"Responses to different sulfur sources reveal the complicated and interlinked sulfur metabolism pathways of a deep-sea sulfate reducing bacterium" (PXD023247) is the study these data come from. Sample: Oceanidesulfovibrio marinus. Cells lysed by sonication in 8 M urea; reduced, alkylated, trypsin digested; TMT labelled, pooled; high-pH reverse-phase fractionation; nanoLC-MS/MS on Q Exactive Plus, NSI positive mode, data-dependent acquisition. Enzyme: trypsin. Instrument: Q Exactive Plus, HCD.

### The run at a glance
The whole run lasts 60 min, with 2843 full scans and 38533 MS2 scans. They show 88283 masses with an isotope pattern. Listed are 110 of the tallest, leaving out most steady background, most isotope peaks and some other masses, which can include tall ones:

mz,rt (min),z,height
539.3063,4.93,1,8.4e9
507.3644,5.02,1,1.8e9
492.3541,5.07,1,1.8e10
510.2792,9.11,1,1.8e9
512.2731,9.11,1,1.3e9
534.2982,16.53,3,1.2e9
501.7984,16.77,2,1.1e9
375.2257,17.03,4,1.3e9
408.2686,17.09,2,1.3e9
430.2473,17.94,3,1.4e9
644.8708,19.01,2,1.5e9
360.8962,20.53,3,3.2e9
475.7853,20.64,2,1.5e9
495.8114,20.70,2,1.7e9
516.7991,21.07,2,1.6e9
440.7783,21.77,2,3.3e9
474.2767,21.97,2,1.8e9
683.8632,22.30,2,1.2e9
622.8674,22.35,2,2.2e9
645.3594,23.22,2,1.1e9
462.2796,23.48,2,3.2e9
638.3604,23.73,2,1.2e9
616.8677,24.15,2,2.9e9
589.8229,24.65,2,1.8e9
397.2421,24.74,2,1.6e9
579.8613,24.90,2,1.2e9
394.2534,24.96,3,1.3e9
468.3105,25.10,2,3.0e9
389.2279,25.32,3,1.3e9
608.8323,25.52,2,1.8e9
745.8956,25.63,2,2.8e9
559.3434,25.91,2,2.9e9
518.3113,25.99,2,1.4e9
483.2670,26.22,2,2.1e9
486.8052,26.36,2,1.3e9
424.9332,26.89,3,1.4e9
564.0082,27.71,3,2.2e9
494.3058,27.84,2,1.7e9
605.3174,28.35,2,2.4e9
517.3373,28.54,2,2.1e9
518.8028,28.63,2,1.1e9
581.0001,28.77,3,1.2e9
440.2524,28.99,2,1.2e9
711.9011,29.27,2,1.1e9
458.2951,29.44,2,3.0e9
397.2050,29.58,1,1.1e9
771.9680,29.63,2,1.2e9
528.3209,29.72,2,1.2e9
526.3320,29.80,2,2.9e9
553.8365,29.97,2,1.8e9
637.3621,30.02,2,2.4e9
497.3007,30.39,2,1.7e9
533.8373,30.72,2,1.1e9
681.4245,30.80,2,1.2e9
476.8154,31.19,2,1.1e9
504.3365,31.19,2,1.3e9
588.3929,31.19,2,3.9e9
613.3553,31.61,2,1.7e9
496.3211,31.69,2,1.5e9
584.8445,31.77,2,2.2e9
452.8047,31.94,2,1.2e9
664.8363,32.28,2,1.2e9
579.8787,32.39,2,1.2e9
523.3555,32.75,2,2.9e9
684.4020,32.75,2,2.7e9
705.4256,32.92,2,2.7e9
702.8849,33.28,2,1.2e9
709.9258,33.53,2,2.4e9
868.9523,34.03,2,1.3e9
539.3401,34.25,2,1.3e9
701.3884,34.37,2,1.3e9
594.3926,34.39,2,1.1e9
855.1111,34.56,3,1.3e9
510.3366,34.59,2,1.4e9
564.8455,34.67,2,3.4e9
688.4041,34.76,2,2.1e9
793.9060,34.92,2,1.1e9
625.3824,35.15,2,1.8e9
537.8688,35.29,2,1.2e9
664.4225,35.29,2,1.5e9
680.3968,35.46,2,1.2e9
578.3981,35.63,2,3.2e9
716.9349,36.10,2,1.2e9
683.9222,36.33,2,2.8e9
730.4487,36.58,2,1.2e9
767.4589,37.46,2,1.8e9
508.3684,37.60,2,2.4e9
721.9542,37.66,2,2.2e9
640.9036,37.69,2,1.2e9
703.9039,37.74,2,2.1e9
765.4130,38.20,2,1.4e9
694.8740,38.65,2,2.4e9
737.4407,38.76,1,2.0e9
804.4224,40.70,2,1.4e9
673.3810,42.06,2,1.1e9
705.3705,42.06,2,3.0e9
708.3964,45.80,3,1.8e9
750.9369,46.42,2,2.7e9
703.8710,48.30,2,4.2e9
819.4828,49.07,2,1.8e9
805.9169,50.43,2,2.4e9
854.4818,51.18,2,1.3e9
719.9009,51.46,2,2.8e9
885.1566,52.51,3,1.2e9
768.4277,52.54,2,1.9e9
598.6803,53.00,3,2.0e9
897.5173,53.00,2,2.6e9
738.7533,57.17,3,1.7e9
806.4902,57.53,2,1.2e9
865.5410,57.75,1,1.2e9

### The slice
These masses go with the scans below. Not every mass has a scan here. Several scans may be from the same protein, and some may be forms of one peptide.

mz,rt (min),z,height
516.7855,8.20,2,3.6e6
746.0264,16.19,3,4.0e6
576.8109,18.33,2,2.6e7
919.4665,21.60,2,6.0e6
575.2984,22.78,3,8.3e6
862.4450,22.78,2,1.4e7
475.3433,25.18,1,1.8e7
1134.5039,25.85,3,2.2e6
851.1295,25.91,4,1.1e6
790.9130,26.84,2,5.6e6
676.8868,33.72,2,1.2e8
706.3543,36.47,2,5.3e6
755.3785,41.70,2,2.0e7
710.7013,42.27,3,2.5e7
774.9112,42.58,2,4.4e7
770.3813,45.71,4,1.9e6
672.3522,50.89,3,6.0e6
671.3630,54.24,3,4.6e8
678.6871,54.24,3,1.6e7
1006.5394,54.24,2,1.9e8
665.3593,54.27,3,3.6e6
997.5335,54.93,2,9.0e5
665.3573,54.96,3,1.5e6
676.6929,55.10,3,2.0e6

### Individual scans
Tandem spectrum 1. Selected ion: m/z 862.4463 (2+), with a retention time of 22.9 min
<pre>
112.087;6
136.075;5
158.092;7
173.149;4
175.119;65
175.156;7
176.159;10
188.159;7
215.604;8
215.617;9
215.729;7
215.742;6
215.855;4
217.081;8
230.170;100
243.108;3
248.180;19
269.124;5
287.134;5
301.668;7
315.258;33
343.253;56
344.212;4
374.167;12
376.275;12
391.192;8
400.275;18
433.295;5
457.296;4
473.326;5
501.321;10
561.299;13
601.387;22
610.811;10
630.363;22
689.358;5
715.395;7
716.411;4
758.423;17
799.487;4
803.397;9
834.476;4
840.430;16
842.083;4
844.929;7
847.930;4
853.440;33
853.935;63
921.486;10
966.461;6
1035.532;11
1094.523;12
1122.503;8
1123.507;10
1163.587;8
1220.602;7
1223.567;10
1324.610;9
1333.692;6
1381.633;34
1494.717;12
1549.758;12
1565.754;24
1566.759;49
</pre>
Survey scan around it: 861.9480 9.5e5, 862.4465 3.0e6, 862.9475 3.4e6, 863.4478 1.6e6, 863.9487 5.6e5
Peak identities: {"y1 +R": 175.119, "y3 +SE": 391.192, "y5 +GL": 561.299, "y6 +Q": 689.358, "y7 +N": 803.397, "y8 +Y": 966.461, "y9 +Q": 1094.523, "y10 +E": 1223.567, "y11 +T": 1324.610, "y12 +G": 1381.633, "b1 +(tmt)-I": 343.253, "b2 +G": 400.275, "b3 +T": 501.321, "b4 +E": 630.363, "b5 +Q": 758.423, "b6 +Y": 921.486, "b7 +N": 1035.532, "b8 +Q": 1163.587, "b9 +G": 1220.602, "b10 +L": 1333.692, "b12 +SE": 1549.758, "y1-NH3": 158.092, "y2-NH3": 287.134, "y3-NH3": 374.167, "a1": 315.258, "a3": 473.326, "p-H2O(2+)": 853.440, "p-NH3(2+)": 853.935, "int(SE)": 217.081, "int(NQ)": 243.108, "Imm-R-NH3": 112.087, "Imm-Y": 136.075, "tag ion": 230.170}
Possible sequences:
1) (tmt)-IGTEQYNQGLSER (99%)
Source protein: OmpA-like domain-containing protein (DQK91_12675, A0A6P1ZG84)

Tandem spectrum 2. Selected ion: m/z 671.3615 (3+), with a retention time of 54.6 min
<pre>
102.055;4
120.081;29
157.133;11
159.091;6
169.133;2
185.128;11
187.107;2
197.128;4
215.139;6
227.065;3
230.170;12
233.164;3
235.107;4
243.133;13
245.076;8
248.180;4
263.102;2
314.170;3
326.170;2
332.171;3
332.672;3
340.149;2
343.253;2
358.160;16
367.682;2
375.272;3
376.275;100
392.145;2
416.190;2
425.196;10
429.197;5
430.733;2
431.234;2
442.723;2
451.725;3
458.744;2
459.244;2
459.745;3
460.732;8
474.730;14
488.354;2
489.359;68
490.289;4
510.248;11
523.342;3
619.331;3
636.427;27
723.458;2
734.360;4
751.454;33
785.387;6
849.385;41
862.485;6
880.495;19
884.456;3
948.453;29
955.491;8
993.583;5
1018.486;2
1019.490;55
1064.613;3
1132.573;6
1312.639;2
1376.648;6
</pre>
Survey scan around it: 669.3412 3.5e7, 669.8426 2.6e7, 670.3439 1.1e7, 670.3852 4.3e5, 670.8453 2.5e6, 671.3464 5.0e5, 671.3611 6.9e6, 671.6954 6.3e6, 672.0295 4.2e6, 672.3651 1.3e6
Peak identities: {"y1 +K(tmt)": 376.275, "y2 +L": 489.359, "y3 +F": 636.427, "y4 +D": 751.454, "y5 +E": 880.495, "y6 +L": 993.583, "y7 +A": 1064.613, "b1 +(tmt)-L": 343.253, "b2 +M(ox)": 490.289, "b3 +E": 619.331, "b4 +D": 734.360, "b5 +D": 849.385, "b6 +V": 948.453, "b7 +A": 1019.490, "b8 +L": 1132.573, "b10 +ED": 1376.648, "y5-H2O": 862.485, "b5-CH4SO": 785.387, "b6-CH4SO": 884.456, "b7-CH4SO": 955.491, "b10-CH4SO": 1312.639, "int(AL-CO)": 157.133, "int(AL)": 185.128, "int(LE-CO)": 215.139, "int(ED-H2O)": 227.065, "int(DF-CO)": 235.107, "int(LE)": 243.133, "int(ED)": 245.076, "int(DF)": 263.102, "int(ALE)": 314.170, "int(LED-H2O)": 340.149, "int(LED)": 358.160, "int(EDF)": 392.145, "int(ALED)": 429.197, "Imm-E": 102.055, "Imm-F": 120.081, "tag ion": 230.170}
Possible sequences:
1) (tmt)-LM(ox)EDDVALEDFLK(tmt) (99%)
Source protein: OmpA-like domain-containing protein (DQK91_12675, A0A6P1ZG84)

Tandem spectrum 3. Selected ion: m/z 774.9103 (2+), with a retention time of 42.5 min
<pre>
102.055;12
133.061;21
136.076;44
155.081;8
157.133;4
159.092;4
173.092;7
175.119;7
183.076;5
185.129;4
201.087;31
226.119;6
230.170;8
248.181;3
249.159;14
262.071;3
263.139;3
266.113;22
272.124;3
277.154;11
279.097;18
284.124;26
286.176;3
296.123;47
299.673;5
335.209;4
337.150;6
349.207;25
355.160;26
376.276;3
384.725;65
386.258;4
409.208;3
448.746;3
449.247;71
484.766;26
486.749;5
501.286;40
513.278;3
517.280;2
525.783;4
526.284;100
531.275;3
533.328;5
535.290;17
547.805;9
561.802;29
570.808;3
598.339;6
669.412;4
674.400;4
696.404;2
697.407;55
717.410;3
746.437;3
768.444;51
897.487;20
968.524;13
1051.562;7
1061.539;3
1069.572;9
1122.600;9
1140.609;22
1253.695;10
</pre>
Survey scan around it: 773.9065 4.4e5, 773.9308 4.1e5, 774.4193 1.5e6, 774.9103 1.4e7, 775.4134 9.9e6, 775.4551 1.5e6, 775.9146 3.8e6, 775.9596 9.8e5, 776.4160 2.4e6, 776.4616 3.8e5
Peak identities: {"y1 +N": 133.061, "y2 +Y": 296.123, "y3 +I": 409.208, "b2 +(tmt)-GV": 386.258, "b3 +D": 501.286, "b4 +P": 598.339, "b5 +V": 697.407, "b6 +A": 768.444, "b7 +E": 897.487, "b8 +A": 968.524, "b9 +T": 1069.572, "b10 +A": 1140.609, "b11 +I": 1253.695, "y2-NH3": 279.097, "b9-H2O": 1051.562, "b10-H2O": 1122.600, "a5": 669.412, "int(AEA)": 272.124, "int(TAI)": 286.176, "Imm-E": 102.055, "Imm-Y": 136.076, "tag ion": 230.170}
Possible sequences:
1) (tmt)-GVDPVAEATAIYN (99%)
Source protein: OmpA-like domain-containing protein (DQK91_12675, A0A6P1ZG84)

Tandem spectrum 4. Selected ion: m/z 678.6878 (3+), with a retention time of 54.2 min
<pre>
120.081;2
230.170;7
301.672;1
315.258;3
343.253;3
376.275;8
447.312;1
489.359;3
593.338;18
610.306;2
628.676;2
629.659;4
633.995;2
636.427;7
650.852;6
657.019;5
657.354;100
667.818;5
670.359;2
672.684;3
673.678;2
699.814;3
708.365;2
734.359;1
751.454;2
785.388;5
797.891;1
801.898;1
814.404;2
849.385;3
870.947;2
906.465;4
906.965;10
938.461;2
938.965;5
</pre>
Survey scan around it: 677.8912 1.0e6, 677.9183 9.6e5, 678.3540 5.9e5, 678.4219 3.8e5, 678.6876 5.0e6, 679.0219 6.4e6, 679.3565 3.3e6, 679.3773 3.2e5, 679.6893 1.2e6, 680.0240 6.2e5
Against scan 2, this peptide measures about 21.98 Da heavier. Shared peaks include that scan's b1, b4, b5, y1, y2, y3 and y4.
Peak identities: {"y1 +K(tmt)": 376.275, "y2 +L": 489.359, "y3 +F": 636.427, "y4 +D": 751.454, "y8(2+)": 593.338, "y9(2+) +D": 650.852, "y10(2+) +D": 708.365, "b1 +(tmt)-L": 343.253, "b4 +M(ox)ED": 734.359, "b5 +D": 849.385, "b4-CH4SO": 670.359, "b5-CH4SO": 785.388, "a1": 315.258, "p-CH4SO(3+)": 657.354, "p-H2O(3+)": 672.684, "Imm-F": 120.081, "tag ion": 230.170}
Possible sequences:
1) (tmt)-LM(ox)EDDVALEDFLK(tmt) plus a sodium ion in place of a proton (+21.982 Da), site not determined (90%)
Source protein: OmpA-like domain-containing protein (DQK91_12675, A0A6P1ZG84)

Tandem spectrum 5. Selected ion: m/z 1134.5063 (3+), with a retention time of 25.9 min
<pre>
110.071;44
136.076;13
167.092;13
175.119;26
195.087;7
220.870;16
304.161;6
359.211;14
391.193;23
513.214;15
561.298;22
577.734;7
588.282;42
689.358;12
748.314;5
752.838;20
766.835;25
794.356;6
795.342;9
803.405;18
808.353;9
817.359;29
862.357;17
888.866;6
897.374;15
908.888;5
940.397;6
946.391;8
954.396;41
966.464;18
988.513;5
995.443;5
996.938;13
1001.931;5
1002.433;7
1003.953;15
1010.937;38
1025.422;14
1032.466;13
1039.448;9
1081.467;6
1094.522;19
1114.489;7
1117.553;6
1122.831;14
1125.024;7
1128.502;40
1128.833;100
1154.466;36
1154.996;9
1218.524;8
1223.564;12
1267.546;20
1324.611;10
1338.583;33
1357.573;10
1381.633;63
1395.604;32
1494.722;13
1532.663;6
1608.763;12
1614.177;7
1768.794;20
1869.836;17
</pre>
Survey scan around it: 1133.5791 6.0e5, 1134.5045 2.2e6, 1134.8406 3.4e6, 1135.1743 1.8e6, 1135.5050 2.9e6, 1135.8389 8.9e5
Relative to scan 1, the neutral mass is about 1677.62 Da heavier. Shared peaks include that scan's y5, y6, y7, y8, y9, y10, y11 and y12.
Peak identities: {"y1 +R": 175.119, "y2 +E": 304.161, "y3 +S": 391.193, "y5 +GL": 561.298, "y6 +Q": 689.358, "y7 +N": 803.405, "y8 +Y": 966.464, "y9 +Q": 1094.522, "y10 +E": 1223.564, "y11 +T": 1324.611, "y12 +G": 1381.633, "y13 +I": 1494.722, "y14 +N": 1608.763, "y15 +C(cam)": 1768.794, "y16 +T": 1869.836, "y17(2+) +H": 1003.953, "y18(2+) +G": 1032.466, "b1 +(tmt)-E": 359.211, "b3 +ND": 588.282, "b4 +C(cam)": 748.314, "b5 +N": 862.357, "b6 +Y": 1025.422, "b7 +E": 1154.466, "b8 +L": 1267.546, "b9 +A": 1338.583, "b10 +G": 1395.604, "b11 +H": 1532.663, "b11(2+)": 766.835, "b12(2+) +T": 817.359, "b13(2+) +C(cam)": 897.374, "b14(2+) +N": 954.396, "b15(2+) +I": 1010.937, "b16(2+) +G": 1039.448, "b19(2+) +TEQ": 1218.524, "y17-NH3(2+)": 995.443, "b12-H2O(2+)": 808.353, "b13-NH3(2+)": 888.866, "b15-H2O(2+)": 1001.931, "b15-NH3(2+)": 1002.433, "b17-NH3(2+)": 1081.467, "p-H2O(3+)": 1128.502, "p-NH3(3+)": 1128.833, "int(GH-CO)": 167.092, "int(GH)": 195.087, "Imm-H": 110.071, "Imm-Y": 136.076}
Possible sequences:
1) (tmt)-ENDC(cam)NYELAGHTC(cam)NIGTEQYNQGLSER (99%)
Source protein: OmpA-like domain-containing protein (DQK91_12675, A0A6P1ZG84)

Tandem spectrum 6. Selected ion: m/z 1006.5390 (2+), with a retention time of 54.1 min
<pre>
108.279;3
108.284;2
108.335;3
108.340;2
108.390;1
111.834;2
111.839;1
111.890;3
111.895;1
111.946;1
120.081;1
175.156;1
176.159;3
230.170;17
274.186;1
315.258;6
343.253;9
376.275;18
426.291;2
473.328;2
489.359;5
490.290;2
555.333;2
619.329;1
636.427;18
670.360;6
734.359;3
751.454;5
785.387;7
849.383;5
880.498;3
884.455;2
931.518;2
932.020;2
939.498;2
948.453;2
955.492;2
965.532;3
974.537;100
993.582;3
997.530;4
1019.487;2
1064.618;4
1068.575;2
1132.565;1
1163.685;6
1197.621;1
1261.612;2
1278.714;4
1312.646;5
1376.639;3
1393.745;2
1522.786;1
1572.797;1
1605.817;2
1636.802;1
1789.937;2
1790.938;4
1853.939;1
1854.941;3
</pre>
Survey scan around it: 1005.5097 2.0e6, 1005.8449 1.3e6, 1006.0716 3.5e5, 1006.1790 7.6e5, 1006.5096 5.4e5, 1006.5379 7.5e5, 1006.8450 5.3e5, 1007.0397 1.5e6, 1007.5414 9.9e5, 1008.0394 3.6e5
The same neutral mass as scan 2, at another charge. The peaks in common include scan 2's b10, y1, y2, y3, y4, y5, y6 and y7.
Peak identities: {"y1 +K(tmt)": 376.275, "y2 +L": 489.359, "y3 +F": 636.427, "y4 +D": 751.454, "y5 +E": 880.498, "y6 +L": 993.582, "y7 +A": 1064.618, "y8 +V": 1163.685, "y9 +D": 1278.714, "y10 +D": 1393.745, "y11 +E": 1522.786, "b1 +(tmt)-L": 343.253, "b2 +M(ox)": 490.290, "b3 +E": 619.329, "b4 +D": 734.359, "b5 +D": 849.383, "b6 +V": 948.453, "b7 +A": 1019.487, "b8 +L": 1132.565, "b9 +E": 1261.612, "b10 +D": 1376.639, "b12 +FL": 1636.802, "y12-CH4SO": 1605.817, "b2-CH4SO": 426.291, "b3-CH4SO": 555.333, "b4-CH4SO": 670.360, "b5-CH4SO": 785.387, "b6-CH4SO": 884.455, "b7-CH4SO": 955.492, "b8-CH4SO": 1068.575, "b9-CH4SO": 1197.621, "b10-CH4SO": 1312.646, "b12-CH4SO": 1572.797, "a1": 315.258, "p-CH4SO(2+)": 974.537, "p-H2O(2+)": 997.530, "Imm-F": 120.081, "tag ion": 230.170}
Possible sequences:
1) (tmt)-LM(ox)EDDVALEDFLK(tmt) (99%)
Source protein: OmpA-like domain-containing protein (DQK91_12675, A0A6P1ZG84)

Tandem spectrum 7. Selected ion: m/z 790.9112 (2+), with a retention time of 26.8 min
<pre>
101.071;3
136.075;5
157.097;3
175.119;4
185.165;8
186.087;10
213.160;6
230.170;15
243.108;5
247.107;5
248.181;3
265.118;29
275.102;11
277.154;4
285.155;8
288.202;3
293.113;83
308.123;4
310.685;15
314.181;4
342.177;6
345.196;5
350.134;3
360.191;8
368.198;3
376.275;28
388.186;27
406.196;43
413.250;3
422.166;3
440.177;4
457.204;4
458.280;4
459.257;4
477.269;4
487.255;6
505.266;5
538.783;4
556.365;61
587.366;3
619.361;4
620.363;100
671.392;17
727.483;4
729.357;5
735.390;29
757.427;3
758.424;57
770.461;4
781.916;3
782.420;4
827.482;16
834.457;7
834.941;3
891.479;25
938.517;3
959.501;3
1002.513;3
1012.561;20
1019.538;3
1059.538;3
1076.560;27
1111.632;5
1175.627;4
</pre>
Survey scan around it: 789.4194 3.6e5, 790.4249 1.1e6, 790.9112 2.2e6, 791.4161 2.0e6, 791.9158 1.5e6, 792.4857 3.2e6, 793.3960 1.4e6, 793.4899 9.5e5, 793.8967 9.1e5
Peak identities: {"y1 +K(tmt)": 376.275, "y3 +PM(ox)": 620.363, "y4 +D": 735.390, "y5 +V": 834.457, "y6 +G": 891.479, "y7 +Q": 1019.538, "y8 +G": 1076.560, "y8(2+)": 538.783, "y9 +V": 1175.627, "b2 +EY": 293.113, "b3 +L": 406.196, "b4 +V": 505.266, "y3-CH4SO": 556.365, "y4-CH4SO": 671.392, "y5-CH4SO": 770.461, "y6-CH4SO": 827.482, "y7-NH3": 1002.513, "y8-CH4SO": 1012.561, "y8-NH3": 1059.538, "y9-CH4SO": 1111.632, "b2-H2O": 275.102, "b3-H2O": 388.186, "b4-H2O": 487.255, "b7-H2O": 729.357, "a2": 265.118, "a4": 477.269, "int(VG)": 157.097, "int(LV-CO)": 185.165, "int(GQ)": 186.087, "int(LV)": 213.160, "int(GQG)": 243.108, "int(YL)": 277.154, "int(VGQ)": 285.155, "int(VGQG)": 342.177, "Imm-Q": 101.071, "Imm-Y": 136.075, "tag ion": 230.170}
Possible sequences:
1) EYLVGQGVDPM(ox)K(tmt) (98%)
Source protein: OmpA-like domain-containing protein (DQK91_12675, A0A6P1ZG84)

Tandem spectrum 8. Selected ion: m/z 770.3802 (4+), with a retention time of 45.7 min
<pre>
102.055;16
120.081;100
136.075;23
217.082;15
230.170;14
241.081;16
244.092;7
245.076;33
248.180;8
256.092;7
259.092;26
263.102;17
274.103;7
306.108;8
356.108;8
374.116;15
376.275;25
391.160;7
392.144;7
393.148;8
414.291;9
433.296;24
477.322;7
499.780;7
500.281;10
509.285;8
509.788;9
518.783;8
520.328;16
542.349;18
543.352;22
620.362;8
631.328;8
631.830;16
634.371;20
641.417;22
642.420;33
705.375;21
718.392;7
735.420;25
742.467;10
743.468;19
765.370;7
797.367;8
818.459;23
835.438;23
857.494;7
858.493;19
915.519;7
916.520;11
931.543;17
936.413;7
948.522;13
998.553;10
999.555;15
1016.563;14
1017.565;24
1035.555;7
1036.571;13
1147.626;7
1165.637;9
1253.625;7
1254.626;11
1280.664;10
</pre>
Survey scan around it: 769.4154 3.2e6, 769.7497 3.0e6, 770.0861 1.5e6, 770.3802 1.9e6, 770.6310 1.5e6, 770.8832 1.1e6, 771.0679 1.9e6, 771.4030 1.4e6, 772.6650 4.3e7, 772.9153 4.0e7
Peak identities: {"y1 +K(tmt)": 376.275, "y12(2+)": 797.367, "y14(2+) +DY": 936.413, "b4": 705.375, "b5 +I": 818.459, "b6 +L": 931.543, "y12-CH4SO(2+)": 765.370, "int(FQD)": 391.160, "Imm-E": 102.055, "Imm-F": 120.081, "Imm-Y": 136.075, "tag ion": 230.170}
Possible sequences:
1) (tmt)-VDNFILFQDYSGSMAM(ox)HHEAYK(tmt) as its M+1 isotope (50%)
2) (tmt)-VDNFILFQDYSGSM(ox)AMHHEAYK(tmt) as its M+1 isotope (25%)
3) another sequence or form (25%)
These differ only in where the modification sits.
Source protein: OmpA-like domain-containing protein (DQK91_12675, A0A6P1ZG84), if the peptide is right

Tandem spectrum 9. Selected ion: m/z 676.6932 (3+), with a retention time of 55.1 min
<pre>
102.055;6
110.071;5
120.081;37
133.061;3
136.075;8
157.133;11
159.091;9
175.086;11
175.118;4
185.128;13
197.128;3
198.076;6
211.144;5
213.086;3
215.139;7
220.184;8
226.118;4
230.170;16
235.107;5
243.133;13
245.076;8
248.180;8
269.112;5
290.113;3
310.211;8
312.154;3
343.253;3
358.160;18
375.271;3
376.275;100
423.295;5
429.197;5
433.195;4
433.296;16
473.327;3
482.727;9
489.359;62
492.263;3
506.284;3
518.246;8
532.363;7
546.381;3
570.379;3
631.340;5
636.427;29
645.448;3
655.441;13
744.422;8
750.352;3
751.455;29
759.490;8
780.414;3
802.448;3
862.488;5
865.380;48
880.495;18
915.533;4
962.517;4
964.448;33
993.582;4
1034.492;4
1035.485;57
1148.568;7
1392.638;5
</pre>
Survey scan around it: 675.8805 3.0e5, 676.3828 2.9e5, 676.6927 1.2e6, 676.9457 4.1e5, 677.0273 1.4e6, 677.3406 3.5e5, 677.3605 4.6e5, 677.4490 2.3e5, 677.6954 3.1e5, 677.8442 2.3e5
Relative to scan 6, the neutral mass is about 15.99 Da heavier. Recurring here: that scan's b1, y1, y2, y3, y4, y5 and y6. Moved by the same mass: scan 6's b2 to 506.284, b4 to 750.352, b5 to 865.380, b6 to 964.448, b7 to 1035.485.
Peak identities: {"y1 +K(tmt)": 376.275, "y2 +L": 489.359, "y3 +F": 636.427, "y4 +D": 751.455, "y5 +E": 880.495, "y6 +L": 993.582, "b1 +(tmt)-L": 343.253, "b2 +M(diox)": 506.284, "b4 +ED": 750.352, "b5 +D": 865.380, "b6 +V": 964.448, "b7 +A": 1035.485, "b8 +L": 1148.568, "b10 +ED": 1392.638, "y5-H2O": 862.488, "y9-NH3(2+)": 631.340, "int(AL-CO)": 157.133, "int(AL)": 185.128, "int(LE-CO)": 215.139, "int(LE)": 243.133, "int(ED)": 245.076, "int(LED)": 358.160, "int(ALED)": 429.197, "Imm-E": 102.055, "Imm-F": 120.081, "tag ion": 230.170}
Possible sequences:
1) (tmt)-LM(diox)EDDVALEDFLK(tmt) (90%)
Source protein: OmpA-like domain-containing protein (DQK91_12675, A0A6P1ZG84)

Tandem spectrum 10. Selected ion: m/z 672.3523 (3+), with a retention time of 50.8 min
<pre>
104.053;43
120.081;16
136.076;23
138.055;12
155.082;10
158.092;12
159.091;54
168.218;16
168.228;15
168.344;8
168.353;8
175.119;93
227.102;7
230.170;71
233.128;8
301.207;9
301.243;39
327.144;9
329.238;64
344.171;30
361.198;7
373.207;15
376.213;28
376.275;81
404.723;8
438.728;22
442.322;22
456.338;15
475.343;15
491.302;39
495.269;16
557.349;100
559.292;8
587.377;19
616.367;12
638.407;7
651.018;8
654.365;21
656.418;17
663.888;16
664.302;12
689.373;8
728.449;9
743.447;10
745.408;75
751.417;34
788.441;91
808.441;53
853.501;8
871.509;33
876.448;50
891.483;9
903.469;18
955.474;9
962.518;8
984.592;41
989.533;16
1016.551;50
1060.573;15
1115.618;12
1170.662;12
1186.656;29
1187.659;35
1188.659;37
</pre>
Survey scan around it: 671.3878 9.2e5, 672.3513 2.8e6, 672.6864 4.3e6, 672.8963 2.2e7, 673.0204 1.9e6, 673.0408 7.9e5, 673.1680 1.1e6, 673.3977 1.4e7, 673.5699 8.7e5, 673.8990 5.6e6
Peak identities: {"y1 +K(tmt)": 376.275, "y2 +D": 491.302, "y3 +Y": 654.365, "y4 +P": 751.417, "y4(2+)": 376.213, "y5 +G": 808.441, "y5(2+)": 404.723, "y6 +M(ox)": 955.474, "b1 +(tmt)-A": 301.207, "b4 +PFA": 616.367, "b5 +E": 745.408, "b6 +M": 876.448, "b7 +L": 989.533, "b8 +A": 1060.573, "y6-CH4SO": 891.483, "y7-CH4SO": 962.518, "p-CH4SO(3+)": 651.018, "Imm-M": 104.053, "Imm-F": 120.081, "Imm-Y": 136.076, "tag ion": 230.170}
Possible sequences:
1) (tmt)-APFAEMLAM(ox)GPYDK(tmt) (99%)
Source protein: OmpA-like domain-containing protein (DQK91_12675, A0A6P1ZG84)

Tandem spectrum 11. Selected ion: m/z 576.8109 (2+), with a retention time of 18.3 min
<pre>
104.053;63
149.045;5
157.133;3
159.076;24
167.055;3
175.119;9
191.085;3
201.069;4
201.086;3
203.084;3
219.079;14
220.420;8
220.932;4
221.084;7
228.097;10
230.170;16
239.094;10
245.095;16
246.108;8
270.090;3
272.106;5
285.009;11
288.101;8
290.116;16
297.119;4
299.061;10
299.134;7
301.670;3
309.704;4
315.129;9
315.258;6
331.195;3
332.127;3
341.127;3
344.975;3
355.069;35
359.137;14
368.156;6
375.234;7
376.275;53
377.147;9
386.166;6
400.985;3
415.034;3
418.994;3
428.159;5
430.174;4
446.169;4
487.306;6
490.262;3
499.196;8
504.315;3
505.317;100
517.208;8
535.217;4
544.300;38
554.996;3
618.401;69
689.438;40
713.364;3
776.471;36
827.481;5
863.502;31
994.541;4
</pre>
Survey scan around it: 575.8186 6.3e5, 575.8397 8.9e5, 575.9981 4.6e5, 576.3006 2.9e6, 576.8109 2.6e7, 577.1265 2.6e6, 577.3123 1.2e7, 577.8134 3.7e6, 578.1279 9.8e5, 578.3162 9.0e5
Peak identities: {"y1 +K(tmt)": 376.275, "y2 +E": 505.317, "y3 +I": 618.401, "y4 +A": 689.438, "y5 +S": 776.471, "y6 +S": 863.502, "y7 +M": 994.541, "b2 +SA": 159.076, "b3 +M": 290.116, "b4 +S": 377.147, "b6 +SA": 535.217, "y2-H2O": 487.306, "b3-H2O": 272.106, "b4-H2O": 359.137, "b5-H2O": 446.169, "b6-H2O": 517.208, "int(MS-CO)": 191.085, "int(MS-H2O)": 201.069, "int(AM)": 203.084, "int(MS)": 219.079, "int(SSA-H2O)": 228.097, "int(SSA)": 246.108, "Imm-M": 104.053, "tag ion": 230.170}
Possible sequences:
1) SAMSSAIEK(tmt) (99%)
Source protein: OmpA-like domain-containing protein (DQK91_12675, A0A6P1ZG84)

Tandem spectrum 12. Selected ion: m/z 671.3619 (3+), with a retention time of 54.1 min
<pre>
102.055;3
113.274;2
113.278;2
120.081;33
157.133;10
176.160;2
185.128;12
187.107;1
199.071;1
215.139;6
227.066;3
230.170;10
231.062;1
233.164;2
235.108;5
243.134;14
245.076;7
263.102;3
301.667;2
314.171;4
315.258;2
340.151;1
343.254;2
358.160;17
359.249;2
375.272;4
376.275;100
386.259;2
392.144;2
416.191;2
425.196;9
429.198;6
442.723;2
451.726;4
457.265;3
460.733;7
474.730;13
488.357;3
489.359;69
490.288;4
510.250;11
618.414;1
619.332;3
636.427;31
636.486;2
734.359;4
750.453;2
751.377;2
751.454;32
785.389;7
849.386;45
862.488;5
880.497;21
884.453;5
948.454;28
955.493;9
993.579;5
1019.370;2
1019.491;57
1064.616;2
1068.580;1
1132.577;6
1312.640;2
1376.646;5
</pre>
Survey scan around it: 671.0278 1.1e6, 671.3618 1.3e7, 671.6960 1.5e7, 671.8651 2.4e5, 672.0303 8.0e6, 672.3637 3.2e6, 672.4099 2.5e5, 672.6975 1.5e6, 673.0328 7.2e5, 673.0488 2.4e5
Same neutral mass as scan 6, in a different charge state and at about the same time. The peaks in common include scan 6's b10, y1, y2, y3, y4, y5, y6 and y7.
Peak identities: {"y1 +K(tmt)": 376.275, "y2 +L": 489.359, "y3 +F": 636.427, "y4 +D": 751.454, "y5 +E": 880.497, "y6 +L": 993.579, "y7 +A": 1064.616, "b1 +(tmt)-L": 343.254, "b2 +M(ox)": 490.288, "b3 +E": 619.332, "b4 +D": 734.359, "b5 +D": 849.386, "b6 +V": 948.454, "b7 +A": 1019.491, "b8 +L": 1132.577, "b10 +ED": 1376.646, "y1-NH3": 359.249, "y3-H2O": 618.414, "y5-H2O": 862.488, "b5-CH4SO": 785.389, "b6-CH4SO": 884.453, "b7-CH4SO": 955.493, "b8-CH4SO": 1068.580, "b10-CH4SO": 1312.640, "a1": 315.258, "int(AL-CO)": 157.133, "int(AL)": 185.128, "int(LE-CO)": 215.139, "int(ED-H2O)": 227.066, "int(DD)": 231.062, "int(DF-CO)": 235.108, "int(LE)": 243.134, "int(ED)": 245.076, "int(DF)": 263.102, "int(ALE)": 314.171, "int(LED-H2O)": 340.151, "int(LED)": 358.160, "int(EDF)": 392.144, "int(ALED)": 429.198, "Imm-E": 102.055, "Imm-F": 120.081, "tag ion": 230.170}
Possible sequences:
1) (tmt)-LM(ox)EDDVALEDFLK(tmt) (99%)
Source protein: OmpA-like domain-containing protein (DQK91_12675, A0A6P1ZG84)

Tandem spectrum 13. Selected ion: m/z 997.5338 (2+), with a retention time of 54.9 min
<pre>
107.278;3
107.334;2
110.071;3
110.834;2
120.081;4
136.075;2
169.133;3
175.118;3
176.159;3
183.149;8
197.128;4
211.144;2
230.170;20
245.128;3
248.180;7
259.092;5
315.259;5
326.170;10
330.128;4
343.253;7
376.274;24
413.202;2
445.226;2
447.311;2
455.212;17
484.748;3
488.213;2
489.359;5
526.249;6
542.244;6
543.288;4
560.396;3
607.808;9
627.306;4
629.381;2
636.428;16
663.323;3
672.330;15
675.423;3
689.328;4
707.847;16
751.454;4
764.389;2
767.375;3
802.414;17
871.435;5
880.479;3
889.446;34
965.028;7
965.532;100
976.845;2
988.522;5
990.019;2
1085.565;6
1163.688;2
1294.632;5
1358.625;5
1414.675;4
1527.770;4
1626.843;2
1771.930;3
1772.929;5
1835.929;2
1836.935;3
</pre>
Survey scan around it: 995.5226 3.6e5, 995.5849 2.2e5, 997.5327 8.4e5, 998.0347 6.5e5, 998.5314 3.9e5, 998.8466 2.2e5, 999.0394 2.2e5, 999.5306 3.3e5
Peak identities: {"y1 +K(tmt)": 376.274, "y2 +L": 489.359, "y3 +F": 636.428, "y4 +D": 751.454, "y8": 1163.688, "b1 +(tmt)-L": 343.253, "b10": 1358.625, "b5-CH4SO": 767.375, "b10-CH4SO": 1294.632, "a1": 315.259, "p-CH4SO(2+)": 965.532, "p-H2O(2+)": 988.522, "Imm-F": 120.081, "tag ion": 230.170}
Possible sequences:
1) (tmt)-LM(ox)ED(-h2o)DVALEDFLK(tmt) (35%)
2) (tmt)-LM(ox)EDD(-h2o)VALEDFLK(tmt) (35%)
3) (tmt)-LM(ox)E(-h2o)DDVALEDFLK(tmt) (20%)
These differ only in where the modification sits.
Source protein: OmpA-like domain-containing protein (DQK91_12675, A0A6P1ZG84)

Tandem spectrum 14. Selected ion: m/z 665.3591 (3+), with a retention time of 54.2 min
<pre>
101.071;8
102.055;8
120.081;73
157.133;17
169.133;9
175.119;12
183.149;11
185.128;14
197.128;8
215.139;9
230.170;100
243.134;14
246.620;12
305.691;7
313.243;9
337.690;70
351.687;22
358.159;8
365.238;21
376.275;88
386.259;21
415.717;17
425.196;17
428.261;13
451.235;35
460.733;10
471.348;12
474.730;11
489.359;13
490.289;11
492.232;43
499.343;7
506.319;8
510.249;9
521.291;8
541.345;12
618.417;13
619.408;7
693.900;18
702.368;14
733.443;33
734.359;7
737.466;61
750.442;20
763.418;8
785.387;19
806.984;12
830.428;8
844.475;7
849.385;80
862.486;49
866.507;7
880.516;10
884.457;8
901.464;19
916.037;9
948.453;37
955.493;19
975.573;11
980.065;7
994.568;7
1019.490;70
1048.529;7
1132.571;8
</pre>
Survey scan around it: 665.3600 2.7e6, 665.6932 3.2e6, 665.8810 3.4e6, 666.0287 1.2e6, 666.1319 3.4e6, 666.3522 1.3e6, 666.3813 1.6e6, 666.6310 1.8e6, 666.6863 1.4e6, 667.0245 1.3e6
Peak identities: {"y1 +K(tmt)": 376.275, "y2 +L": 489.359, "y4 +D(-h2o)F": 733.443, "y5 +E": 862.486, "y6 +L": 975.573, "b2 +(tmt)-LM(ox)": 490.289, "b4 +ED": 734.359, "b5 +D": 849.385, "b6 +V": 948.453, "b7 +A": 1019.490, "b8 +L": 1132.571, "y2-H2O": 471.348, "y3-H2O": 618.417, "y5-H2O": 844.475, "b5-CH4SO": 785.387, "b6-CH4SO": 884.457, "b7-CH4SO": 955.493, "Imm-E": 102.055, "Imm-F": 120.081, "tag ion": 230.170}
Possible sequences:
1) (tmt)-LM(ox)EDDVALED(-h2o)FLK(tmt) (40%)
2) another sequence or form (60%)
Source protein: OmpA-like domain-containing protein (DQK91_12675, A0A6P1ZG84), if the peptide is right

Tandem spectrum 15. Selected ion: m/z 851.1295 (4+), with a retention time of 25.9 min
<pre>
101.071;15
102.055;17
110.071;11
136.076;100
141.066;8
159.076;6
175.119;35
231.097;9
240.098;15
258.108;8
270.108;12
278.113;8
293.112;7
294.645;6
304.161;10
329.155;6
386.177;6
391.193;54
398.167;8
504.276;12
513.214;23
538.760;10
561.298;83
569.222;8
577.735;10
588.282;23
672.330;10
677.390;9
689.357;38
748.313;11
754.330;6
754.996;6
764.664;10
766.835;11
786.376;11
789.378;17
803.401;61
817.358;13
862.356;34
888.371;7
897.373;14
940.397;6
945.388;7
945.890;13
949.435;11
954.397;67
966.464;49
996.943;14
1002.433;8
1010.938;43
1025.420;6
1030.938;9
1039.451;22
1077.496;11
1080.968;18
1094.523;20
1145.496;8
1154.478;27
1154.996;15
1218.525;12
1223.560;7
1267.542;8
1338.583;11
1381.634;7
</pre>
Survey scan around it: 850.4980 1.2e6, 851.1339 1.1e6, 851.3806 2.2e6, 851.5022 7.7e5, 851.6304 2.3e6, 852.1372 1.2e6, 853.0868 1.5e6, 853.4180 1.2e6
The same neutral mass as scan 5, in a different charge state and at about the same time. Shared peaks include that scan's y3, y5, y6, y7, y8, y9, y10 and y12.
Peak identities: {"y1 +R": 175.119, "y2 +E": 304.161, "y3 +S": 391.193, "y4 +L": 504.276, "y5 +G": 561.298, "y6 +Q": 689.357, "y7 +N": 803.401, "y8 +Y": 966.464, "y9 +Q": 1094.523, "y10 +E": 1223.560, "y12 +GT": 1381.634, "b3 +(tmt)-END": 588.282, "b4 +C(cam)": 748.313, "b5 +N": 862.356, "b6 +Y": 1025.420, "b8 +EL": 1267.542, "b9 +A": 1338.583, "b11(2+) +GH": 766.835, "b12(2+) +T": 817.358, "b13(2+) +C(cam)": 897.373, "b14(2+) +N": 954.397, "b15(2+) +I": 1010.938, "b16(2+) +G": 1039.451, "b19(2+) +TEQ": 1218.525, "y6-NH3": 672.330, "y7-NH3": 786.376, "y8-NH3": 949.435, "y9-NH3": 1077.496, "y9-H2O(2+)": 538.760, "b13-H2O(2+)": 888.371, "b14-H2O(2+)": 945.388, "b14-NH3(2+)": 945.890, "b15-NH3(2+)": 1002.433, "b16-NH3(2+)": 1030.938, "b17-H2O(2+)": 1080.968, "b18-H2O(2+)": 1145.496, "int(GT-H2O)": 141.066, "int(GT)": 159.076, "int(TE)": 231.097, "int(EQ-H2O)": 240.098, "int(EQ)": 258.108, "int(NY)": 278.113, "int(YE)": 293.112, "Imm-Q": 101.071, "Imm-E": 102.055, "Imm-H": 110.071, "Imm-Y": 136.076}
Possible sequences:
1) (tmt)-ENDC(cam)NYELAGHTC(cam)NIGTEQYNQGLSER (99%)
Source protein: OmpA-like domain-containing protein (DQK91_12675, A0A6P1ZG84)

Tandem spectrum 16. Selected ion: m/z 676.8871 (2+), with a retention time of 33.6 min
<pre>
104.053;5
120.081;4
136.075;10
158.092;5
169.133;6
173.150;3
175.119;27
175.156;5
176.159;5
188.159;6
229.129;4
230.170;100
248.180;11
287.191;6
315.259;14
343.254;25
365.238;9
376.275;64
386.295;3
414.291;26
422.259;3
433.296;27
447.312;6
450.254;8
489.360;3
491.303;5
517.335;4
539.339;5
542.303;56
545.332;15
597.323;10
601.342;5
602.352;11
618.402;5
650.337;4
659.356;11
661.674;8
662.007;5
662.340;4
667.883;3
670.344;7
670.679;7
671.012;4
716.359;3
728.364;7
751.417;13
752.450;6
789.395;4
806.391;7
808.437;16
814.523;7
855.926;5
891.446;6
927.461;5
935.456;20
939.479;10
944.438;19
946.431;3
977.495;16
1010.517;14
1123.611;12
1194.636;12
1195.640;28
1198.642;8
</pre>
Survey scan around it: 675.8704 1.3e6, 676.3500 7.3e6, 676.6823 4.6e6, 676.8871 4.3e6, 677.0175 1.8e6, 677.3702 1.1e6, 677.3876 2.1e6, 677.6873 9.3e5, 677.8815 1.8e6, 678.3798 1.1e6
Against scan 10, this peptide measures about 662.28 Da lighter. The peaks in common include that scan's y1, y2, y4 and y5.
Peak identities: {"y1 +K(tmt)": 376.275, "y2 +D": 491.303, "y4 +PY": 751.417, "y5 +G": 808.437, "y6 +M": 939.479, "y7 +A": 1010.517, "b1 +(tmt)-L": 343.254, "b2 +A": 414.291, "b3 +M": 545.332, "b4 +G": 602.352, "b7 +PYD": 977.495, "a1": 315.259, "a2": 386.295, "a3": 517.335, "p-H2O(2+)": 667.883, "Imm-M": 104.053, "Imm-Y": 136.075, "tag ion": 230.170}
Possible sequences:
1) (tmt)-LAMGPYDK(tmt) (99%)
Source protein: OmpA-like domain-containing protein (DQK91_12675, A0A6P1ZG84)

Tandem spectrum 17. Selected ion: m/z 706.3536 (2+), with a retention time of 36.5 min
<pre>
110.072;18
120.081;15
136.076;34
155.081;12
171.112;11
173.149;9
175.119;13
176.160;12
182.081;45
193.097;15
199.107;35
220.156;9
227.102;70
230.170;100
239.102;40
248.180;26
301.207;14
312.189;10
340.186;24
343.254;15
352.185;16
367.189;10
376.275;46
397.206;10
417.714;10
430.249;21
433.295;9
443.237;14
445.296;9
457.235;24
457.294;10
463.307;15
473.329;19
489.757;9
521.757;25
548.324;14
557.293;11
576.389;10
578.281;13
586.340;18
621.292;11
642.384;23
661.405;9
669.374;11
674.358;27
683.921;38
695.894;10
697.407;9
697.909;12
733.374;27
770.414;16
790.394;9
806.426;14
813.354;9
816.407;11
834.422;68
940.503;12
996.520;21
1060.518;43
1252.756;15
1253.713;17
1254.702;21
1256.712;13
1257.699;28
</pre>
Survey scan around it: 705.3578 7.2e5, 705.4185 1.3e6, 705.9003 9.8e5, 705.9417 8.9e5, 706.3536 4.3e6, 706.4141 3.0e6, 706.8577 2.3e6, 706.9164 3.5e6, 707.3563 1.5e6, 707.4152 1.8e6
Peak identities: {"y1 +Y": 182.081, "y2 +G": 239.102, "y3 +L": 352.185, "y5 +PE": 578.281, "b1 +(tmt)-I": 343.254, "b2 +N": 457.294, "b3 +E": 586.340, "b4 +M(ox)": 733.374, "b5 +T": 834.422, "b7 +PE": 1060.518, "b4-CH4SO": 669.374, "b5-H2O": 816.407, "b7-CH4SO": 996.520, "a5": 806.426, "int(PEL)": 340.186, "int(PELG)": 397.206, "Imm-Y": 136.076, "tag ion": 230.170}
Possible sequences:
1) (tmt)-INEM(ox)TPELGY (99%)
Source protein: OmpA-like domain-containing protein (DQK91_12675, A0A6P1ZG84)

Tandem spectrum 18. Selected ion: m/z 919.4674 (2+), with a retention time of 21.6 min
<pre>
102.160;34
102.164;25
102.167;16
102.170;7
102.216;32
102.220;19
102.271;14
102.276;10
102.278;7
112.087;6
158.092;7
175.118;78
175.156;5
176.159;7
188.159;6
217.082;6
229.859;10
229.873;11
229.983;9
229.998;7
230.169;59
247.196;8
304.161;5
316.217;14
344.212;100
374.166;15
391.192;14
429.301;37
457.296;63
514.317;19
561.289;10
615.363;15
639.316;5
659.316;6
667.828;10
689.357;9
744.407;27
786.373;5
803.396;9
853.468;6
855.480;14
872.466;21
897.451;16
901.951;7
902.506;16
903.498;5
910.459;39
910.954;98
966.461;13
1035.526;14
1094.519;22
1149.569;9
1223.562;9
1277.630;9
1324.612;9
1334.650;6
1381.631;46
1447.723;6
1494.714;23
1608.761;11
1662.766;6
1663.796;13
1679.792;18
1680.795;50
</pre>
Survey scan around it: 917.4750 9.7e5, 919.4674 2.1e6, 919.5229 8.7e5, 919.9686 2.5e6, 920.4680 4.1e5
Against scan 1, the neutral mass is about 114.04 Da heavier. Recurring here: scan 1's y3, y6, y7, y8, y9, y10, y11 and y12. Moved by the same mass: that scan's b1 to 457.296 (b2 here), b2 to 514.317 (b3 here), b3 to 615.363 (b4 here), b4 to 744.407 (b5 here), b5 to 872.466 (b6 here).
Peak identities: {"y1 +R": 175.118, "y2 +E": 304.161, "y3 +S": 391.192, "y6 +QGL": 689.357, "y7 +N": 803.396, "y8 +Y": 966.461, "y9 +Q": 1094.519, "y10 +E": 1223.562, "y11 +T": 1324.612, "y12 +G": 1381.631, "y13 +I": 1494.714, "b1 +(tmt)-N": 344.212, "b2 +I": 457.296, "b3 +G": 514.317, "b4 +T": 615.363, "b5 +E": 744.407, "b6 +Q": 872.466, "b7 +Y": 1035.526, "b8 +N": 1149.569, "b9 +Q": 1277.630, "b10 +G": 1334.650, "b11 +L": 1447.723, "b13 +SE": 1663.796, "y1-NH3": 158.092, "y3-NH3": 374.166, "y7-NH3": 786.373, "a1": 316.217, "a2": 429.301, "p-H2O(2+)": 910.459, "p-NH3(2+)": 910.954, "int(SE)": 217.082, "Imm-R-NH3": 112.087, "tag ion": 230.169}
Possible sequences:
1) (tmt)-NIGTEQYNQGLSER (99%)
Source protein: OmpA-like domain-containing protein (DQK91_12675, A0A6P1ZG84)

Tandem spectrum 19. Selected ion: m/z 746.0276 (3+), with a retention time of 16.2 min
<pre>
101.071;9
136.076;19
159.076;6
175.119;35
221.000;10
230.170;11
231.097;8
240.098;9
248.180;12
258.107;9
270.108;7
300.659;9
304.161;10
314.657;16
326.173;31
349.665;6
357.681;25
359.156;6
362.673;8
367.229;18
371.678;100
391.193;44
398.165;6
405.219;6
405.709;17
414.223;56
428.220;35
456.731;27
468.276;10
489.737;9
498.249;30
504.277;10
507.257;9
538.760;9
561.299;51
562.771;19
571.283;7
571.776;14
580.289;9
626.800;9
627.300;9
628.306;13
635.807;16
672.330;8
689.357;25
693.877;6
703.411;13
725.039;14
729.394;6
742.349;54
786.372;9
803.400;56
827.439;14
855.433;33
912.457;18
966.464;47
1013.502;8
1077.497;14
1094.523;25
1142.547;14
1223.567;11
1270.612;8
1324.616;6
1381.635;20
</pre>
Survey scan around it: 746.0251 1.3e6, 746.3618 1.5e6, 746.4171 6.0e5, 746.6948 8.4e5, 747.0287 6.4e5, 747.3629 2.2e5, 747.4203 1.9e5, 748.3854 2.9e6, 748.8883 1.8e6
Compared with scan 18, the neutral mass is about 398.14 Da heavier. The peaks in common include scan 18's y3, y6, y7, y8, y9, y10, y11 and y12. Shifted by that mass: scan 18's b1 to 742.349 (b4 here), b2 to 855.433 (b5 here), b3 to 912.457 (b6 here), b4 to 1013.502 (b7 here), b5 to 1142.547 (b8 here).
Peak identities: {"y1 +R": 175.119, "y2 +E": 304.161, "y3 +S": 391.193, "y4 +L": 504.277, "y5 +G": 561.299, "y6 +Q": 689.357, "y7 +N": 803.400, "y8 +Y": 966.464, "y9 +Q": 1094.523, "y10 +E": 1223.567, "y11 +T": 1324.616, "y12 +G": 1381.635, "b1 +(tmt)-H": 367.229, "b2 +T": 468.276, "b3 +C(cam)": 628.306, "b3(2+)": 314.657, "b4 +N": 742.349, "b4(2+)": 371.678, "b5 +I": 855.433, "b5(2+)": 428.220, "b6 +G": 912.457, "b6(2+)": 456.731, "b7 +T": 1013.502, "b7(2+)": 507.257, "b8 +E": 1142.547, "b8(2+)": 571.776, "b9 +Q": 1270.612, "b9(2+)": 635.807, "y6-NH3": 672.330, "y7-NH3": 786.372, "y9-NH3": 1077.497, "y9-H2O(2+)": 538.760, "b4-H2O(2+)": 362.673, "b7-H2O(2+)": 498.249, "b8-H2O(2+)": 562.771, "b9-H2O(2+)": 626.800, "a5": 827.439, "int(GT)": 159.076, "int(TE)": 231.097, "int(EQ-H2O)": 240.098, "int(EQ)": 258.107, "int(TEQ)": 359.156, "Imm-Q": 101.071, "Imm-Y": 136.076, "tag ion": 230.170, "b9-H2O(2+) isotope": 627.300}
Possible sequences:
1) (tmt)-HTC(cam)NIGTEQYNQGLSER (99%)
Source protein: OmpA-like domain-containing protein (DQK91_12675, A0A6P1ZG84)

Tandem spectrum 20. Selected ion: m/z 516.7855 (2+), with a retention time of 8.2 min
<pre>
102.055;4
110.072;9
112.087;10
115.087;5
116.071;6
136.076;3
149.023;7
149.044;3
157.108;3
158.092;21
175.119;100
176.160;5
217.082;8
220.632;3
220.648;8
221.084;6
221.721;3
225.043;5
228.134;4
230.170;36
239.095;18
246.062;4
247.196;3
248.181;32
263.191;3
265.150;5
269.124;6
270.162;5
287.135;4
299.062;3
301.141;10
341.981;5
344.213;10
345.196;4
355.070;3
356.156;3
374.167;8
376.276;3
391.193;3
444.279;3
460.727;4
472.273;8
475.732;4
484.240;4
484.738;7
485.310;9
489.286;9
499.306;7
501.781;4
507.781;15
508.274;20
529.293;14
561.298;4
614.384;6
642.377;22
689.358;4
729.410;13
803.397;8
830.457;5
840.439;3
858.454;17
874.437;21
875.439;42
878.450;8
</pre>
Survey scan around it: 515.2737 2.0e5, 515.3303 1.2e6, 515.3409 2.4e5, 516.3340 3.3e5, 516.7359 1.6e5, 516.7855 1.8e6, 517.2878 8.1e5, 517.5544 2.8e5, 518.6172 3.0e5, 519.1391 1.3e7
Against scan 1, this peptide measures about 691.32 Da lighter. Recurring here: that scan's y1, y3, y5 and y6. Moved by the same mass: scan 1's b7 to 344.213 (b1 here), b8 to 472.273 (b2 here), b9 to 529.293 (b3 here), b10 to 642.377 (b4 here), b12 to 858.454 (b6 here).
Peak identities: {"y1 +R": 175.119, "y3 +SE": 391.193, "y5 +GL": 561.298, "y6 +Q": 689.358, "b1 +(tmt)-N": 344.213, "b2 +Q": 472.273, "b3 +G": 529.293, "b4 +L": 642.377, "b5 +S": 729.410, "b6 +E": 858.454, "y1-H2O": 157.108, "y1-NH3": 158.092, "y2-NH3": 287.135, "y3-NH3": 374.167, "b6-H2O": 840.439, "a2": 444.279, "a4": 614.384, "a6": 830.457, "p-H2O(2+)": 507.781, "p-NH3(2+)": 508.274, "int(SE)": 217.082, "Imm-E": 102.055, "Imm-R-NH3": 112.087, "tag ion": 230.170}
Possible sequences:
1) (tmt)-NQGLSER (98%)
Source protein: OmpA-like domain-containing protein (DQK91_12675, A0A6P1ZG84)

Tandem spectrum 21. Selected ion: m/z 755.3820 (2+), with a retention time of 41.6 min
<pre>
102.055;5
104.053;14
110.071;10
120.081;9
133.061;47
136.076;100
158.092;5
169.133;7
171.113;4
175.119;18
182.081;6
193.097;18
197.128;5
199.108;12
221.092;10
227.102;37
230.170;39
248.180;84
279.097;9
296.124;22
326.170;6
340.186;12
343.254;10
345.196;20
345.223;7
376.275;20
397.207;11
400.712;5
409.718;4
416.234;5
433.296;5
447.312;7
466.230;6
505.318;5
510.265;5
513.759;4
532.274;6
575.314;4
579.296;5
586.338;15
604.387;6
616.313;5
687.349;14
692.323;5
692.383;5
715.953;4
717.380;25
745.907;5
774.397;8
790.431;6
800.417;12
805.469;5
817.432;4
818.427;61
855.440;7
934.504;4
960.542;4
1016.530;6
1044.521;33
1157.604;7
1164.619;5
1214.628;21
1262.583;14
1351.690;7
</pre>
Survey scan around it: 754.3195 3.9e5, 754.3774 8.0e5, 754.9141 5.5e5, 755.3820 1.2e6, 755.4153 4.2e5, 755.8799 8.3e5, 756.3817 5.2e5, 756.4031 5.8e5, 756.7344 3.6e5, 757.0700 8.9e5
Peak identities: {"y1 +N": 133.061, "y2 +Y": 296.124, "y4 +LG": 466.230, "y6 +PE": 692.323, "b1 +(tmt)-I": 343.254, "b3 +NE": 586.338, "b4 +M": 717.380, "b5 +T": 818.427, "b7 +PE": 1044.521, "b8 +L": 1157.604, "b9 +G": 1214.628, "y2-NH3": 279.097, "b5-H2O": 800.417, "a5": 790.431, "a7": 1016.530, "int(LG)": 171.113, "int(GY-CO)": 193.097, "int(TP)": 199.108, "int(GY)": 221.092, "int(PE)": 227.102, "int(PEL)": 340.186, "int(PELG)": 397.207, "Imm-E": 102.055, "Imm-M": 104.053, "Imm-Y": 136.076, "tag ion": 230.170}
Possible sequences:
1) (tmt)-INEMTPELGYN (90%)
Source protein: OmpA-like domain-containing protein (DQK91_12675, A0A6P1ZG84)

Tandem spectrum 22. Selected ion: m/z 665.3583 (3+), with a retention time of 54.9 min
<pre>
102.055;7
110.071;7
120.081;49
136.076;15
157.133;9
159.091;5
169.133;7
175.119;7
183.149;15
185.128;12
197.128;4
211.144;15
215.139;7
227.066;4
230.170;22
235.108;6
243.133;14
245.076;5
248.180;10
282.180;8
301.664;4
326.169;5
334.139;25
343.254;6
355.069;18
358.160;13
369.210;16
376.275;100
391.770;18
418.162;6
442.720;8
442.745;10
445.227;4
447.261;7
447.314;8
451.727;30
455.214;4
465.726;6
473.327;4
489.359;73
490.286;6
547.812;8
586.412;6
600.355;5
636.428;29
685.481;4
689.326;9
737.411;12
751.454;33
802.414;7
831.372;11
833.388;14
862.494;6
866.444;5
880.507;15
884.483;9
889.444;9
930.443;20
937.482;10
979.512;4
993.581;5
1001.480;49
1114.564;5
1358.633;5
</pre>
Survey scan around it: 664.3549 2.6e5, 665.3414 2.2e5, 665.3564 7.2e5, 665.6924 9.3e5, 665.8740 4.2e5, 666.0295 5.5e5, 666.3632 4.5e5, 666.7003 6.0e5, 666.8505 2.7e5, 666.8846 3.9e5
Peak identities: {"y1 +K(tmt)": 376.275, "y2 +L": 489.359, "y3 +F": 636.428, "y4 +D": 751.454, "y6 +LE": 993.581, "b1 +(tmt)-L": 343.254, "b2 +M(ox)": 490.286, "b5 +ED(-h2o)D": 831.372, "b6 +V": 930.443, "b7 +A": 1001.480, "b8 +L": 1114.564, "b10 +ED": 1358.633, "y5-H2O": 862.494, "b6-CH4SO": 866.444, "b7-CH4SO": 937.482, "int(AL-CO)": 157.133, "int(AL)": 185.128, "int(LE-CO)": 215.139, "int(ED(-h2o))": 227.066, "int(LE)": 243.133, "int(ED)": 245.076, "int(LED)": 358.160, "Imm-E": 102.055, "Imm-F": 120.081, "tag ion": 230.170}
Possible sequences:
1) (tmt)-LM(ox)ED(-h2o)DVALEDFLK(tmt) (35%)
2) (tmt)-LM(ox)EDD(-h2o)VALEDFLK(tmt) (35%)
3) (tmt)-LM(ox)E(-h2o)DDVALEDFLK(tmt) (20%)
These differ only in where the modification sits.
Source protein: OmpA-like domain-containing protein (DQK91_12675, A0A6P1ZG84)

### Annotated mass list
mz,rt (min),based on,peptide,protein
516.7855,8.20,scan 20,(tmt)-NQGLSER,OmpA-like domain-containing protein (A0A6P1ZG84)
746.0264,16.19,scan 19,(tmt)-HTC(cam)NIGTEQYNQGLSER,OmpA-like domain-containing protein (A0A6P1ZG84)
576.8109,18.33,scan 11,SAMSSAIEK(tmt),OmpA-like domain-containing protein (A0A6P1ZG84)
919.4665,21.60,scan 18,(tmt)-NIGTEQYNQGLSER,OmpA-like domain-containing protein (A0A6P1ZG84)
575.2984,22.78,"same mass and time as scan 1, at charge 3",(tmt)-IGTEQYNQGLSER,OmpA-like domain-containing protein (A0A6P1ZG84)
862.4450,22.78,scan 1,(tmt)-IGTEQYNQGLSER,OmpA-like domain-containing protein (A0A6P1ZG84)
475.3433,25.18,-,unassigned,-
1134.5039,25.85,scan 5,(tmt)-ENDC(cam)NYELAGHTC(cam)NIGTEQYNQGLSER,OmpA-like domain-containing protein (A0A6P1ZG84)
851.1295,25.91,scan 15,(tmt)-ENDC(cam)NYELAGHTC(cam)NIGTEQYNQGLSER,OmpA-like domain-containing protein (A0A6P1ZG84)
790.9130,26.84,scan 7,EYLVGQGVDPM(ox)K(tmt),OmpA-like domain-containing protein (A0A6P1ZG84)
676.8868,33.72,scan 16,(tmt)-LAMGPYDK(tmt),OmpA-like domain-containing protein (A0A6P1ZG84)
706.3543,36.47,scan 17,(tmt)-INEM(ox)TPELGY,OmpA-like domain-containing protein (A0A6P1ZG84)
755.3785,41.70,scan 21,(tmt)-INEMTPELGYN,OmpA-like domain-containing protein (A0A6P1ZG84)
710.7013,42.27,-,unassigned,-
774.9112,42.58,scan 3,(tmt)-GVDPVAEATAIYN,OmpA-like domain-containing protein (A0A6P1ZG84)
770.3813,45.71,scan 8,(tmt)-VDNFILFQDYSGSMAM(ox)HHEAYK(tmt) as its M+1 isotope (only a guess),"OmpA-like domain-containing protein (A0A6P1ZG84), if the peptide is right"
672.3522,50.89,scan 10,(tmt)-APFAEMLAM(ox)GPYDK(tmt),OmpA-like domain-containing protein (A0A6P1ZG84)
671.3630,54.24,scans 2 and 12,(tmt)-LM(ox)EDDVALEDFLK(tmt),OmpA-like domain-containing protein (A0A6P1ZG84)
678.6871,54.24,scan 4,"(tmt)-LM(ox)EDDVALEDFLK(tmt) and a sodium ion in place of a proton (+21.982 Da), position not fixed by the fragments",OmpA-like domain-containing protein (A0A6P1ZG84)
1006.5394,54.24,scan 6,(tmt)-LM(ox)EDDVALEDFLK(tmt),OmpA-like domain-containing protein (A0A6P1ZG84)
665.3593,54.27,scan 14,(tmt)-LM(ox)EDDVALED(-h2o)FLK(tmt) (only a guess),"OmpA-like domain-containing protein (A0A6P1ZG84), if the peptide is right"
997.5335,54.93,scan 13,(tmt)-LM(ox)ED(-h2o)DVALEDFLK(tmt) (site uncertain),OmpA-like domain-containing protein (A0A6P1ZG84)
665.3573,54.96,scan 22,(tmt)-LM(ox)ED(-h2o)DVALEDFLK(tmt) (site uncertain),OmpA-like domain-containing protein (A0A6P1ZG84)
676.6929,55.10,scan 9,(tmt)-LM(diox)EDDVALEDFLK(tmt),OmpA-like domain-containing protein (A0A6P1ZG84)

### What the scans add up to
- Scans 1, 2, 3, 4, 5, 6, 7, 9, 10, 11, 12, 13, 15, 16, 17, 18, 19, 20, 21 and 22: 13 peptides of OmpA-like domain-containing protein (DQK91_12675, A0A6P1ZG84). These scans cover residues 68-78, 85-107, 152-164, 205-217, 263-289 and 296-307 of its 340 residues. Scans 8 and 14 may belong here too.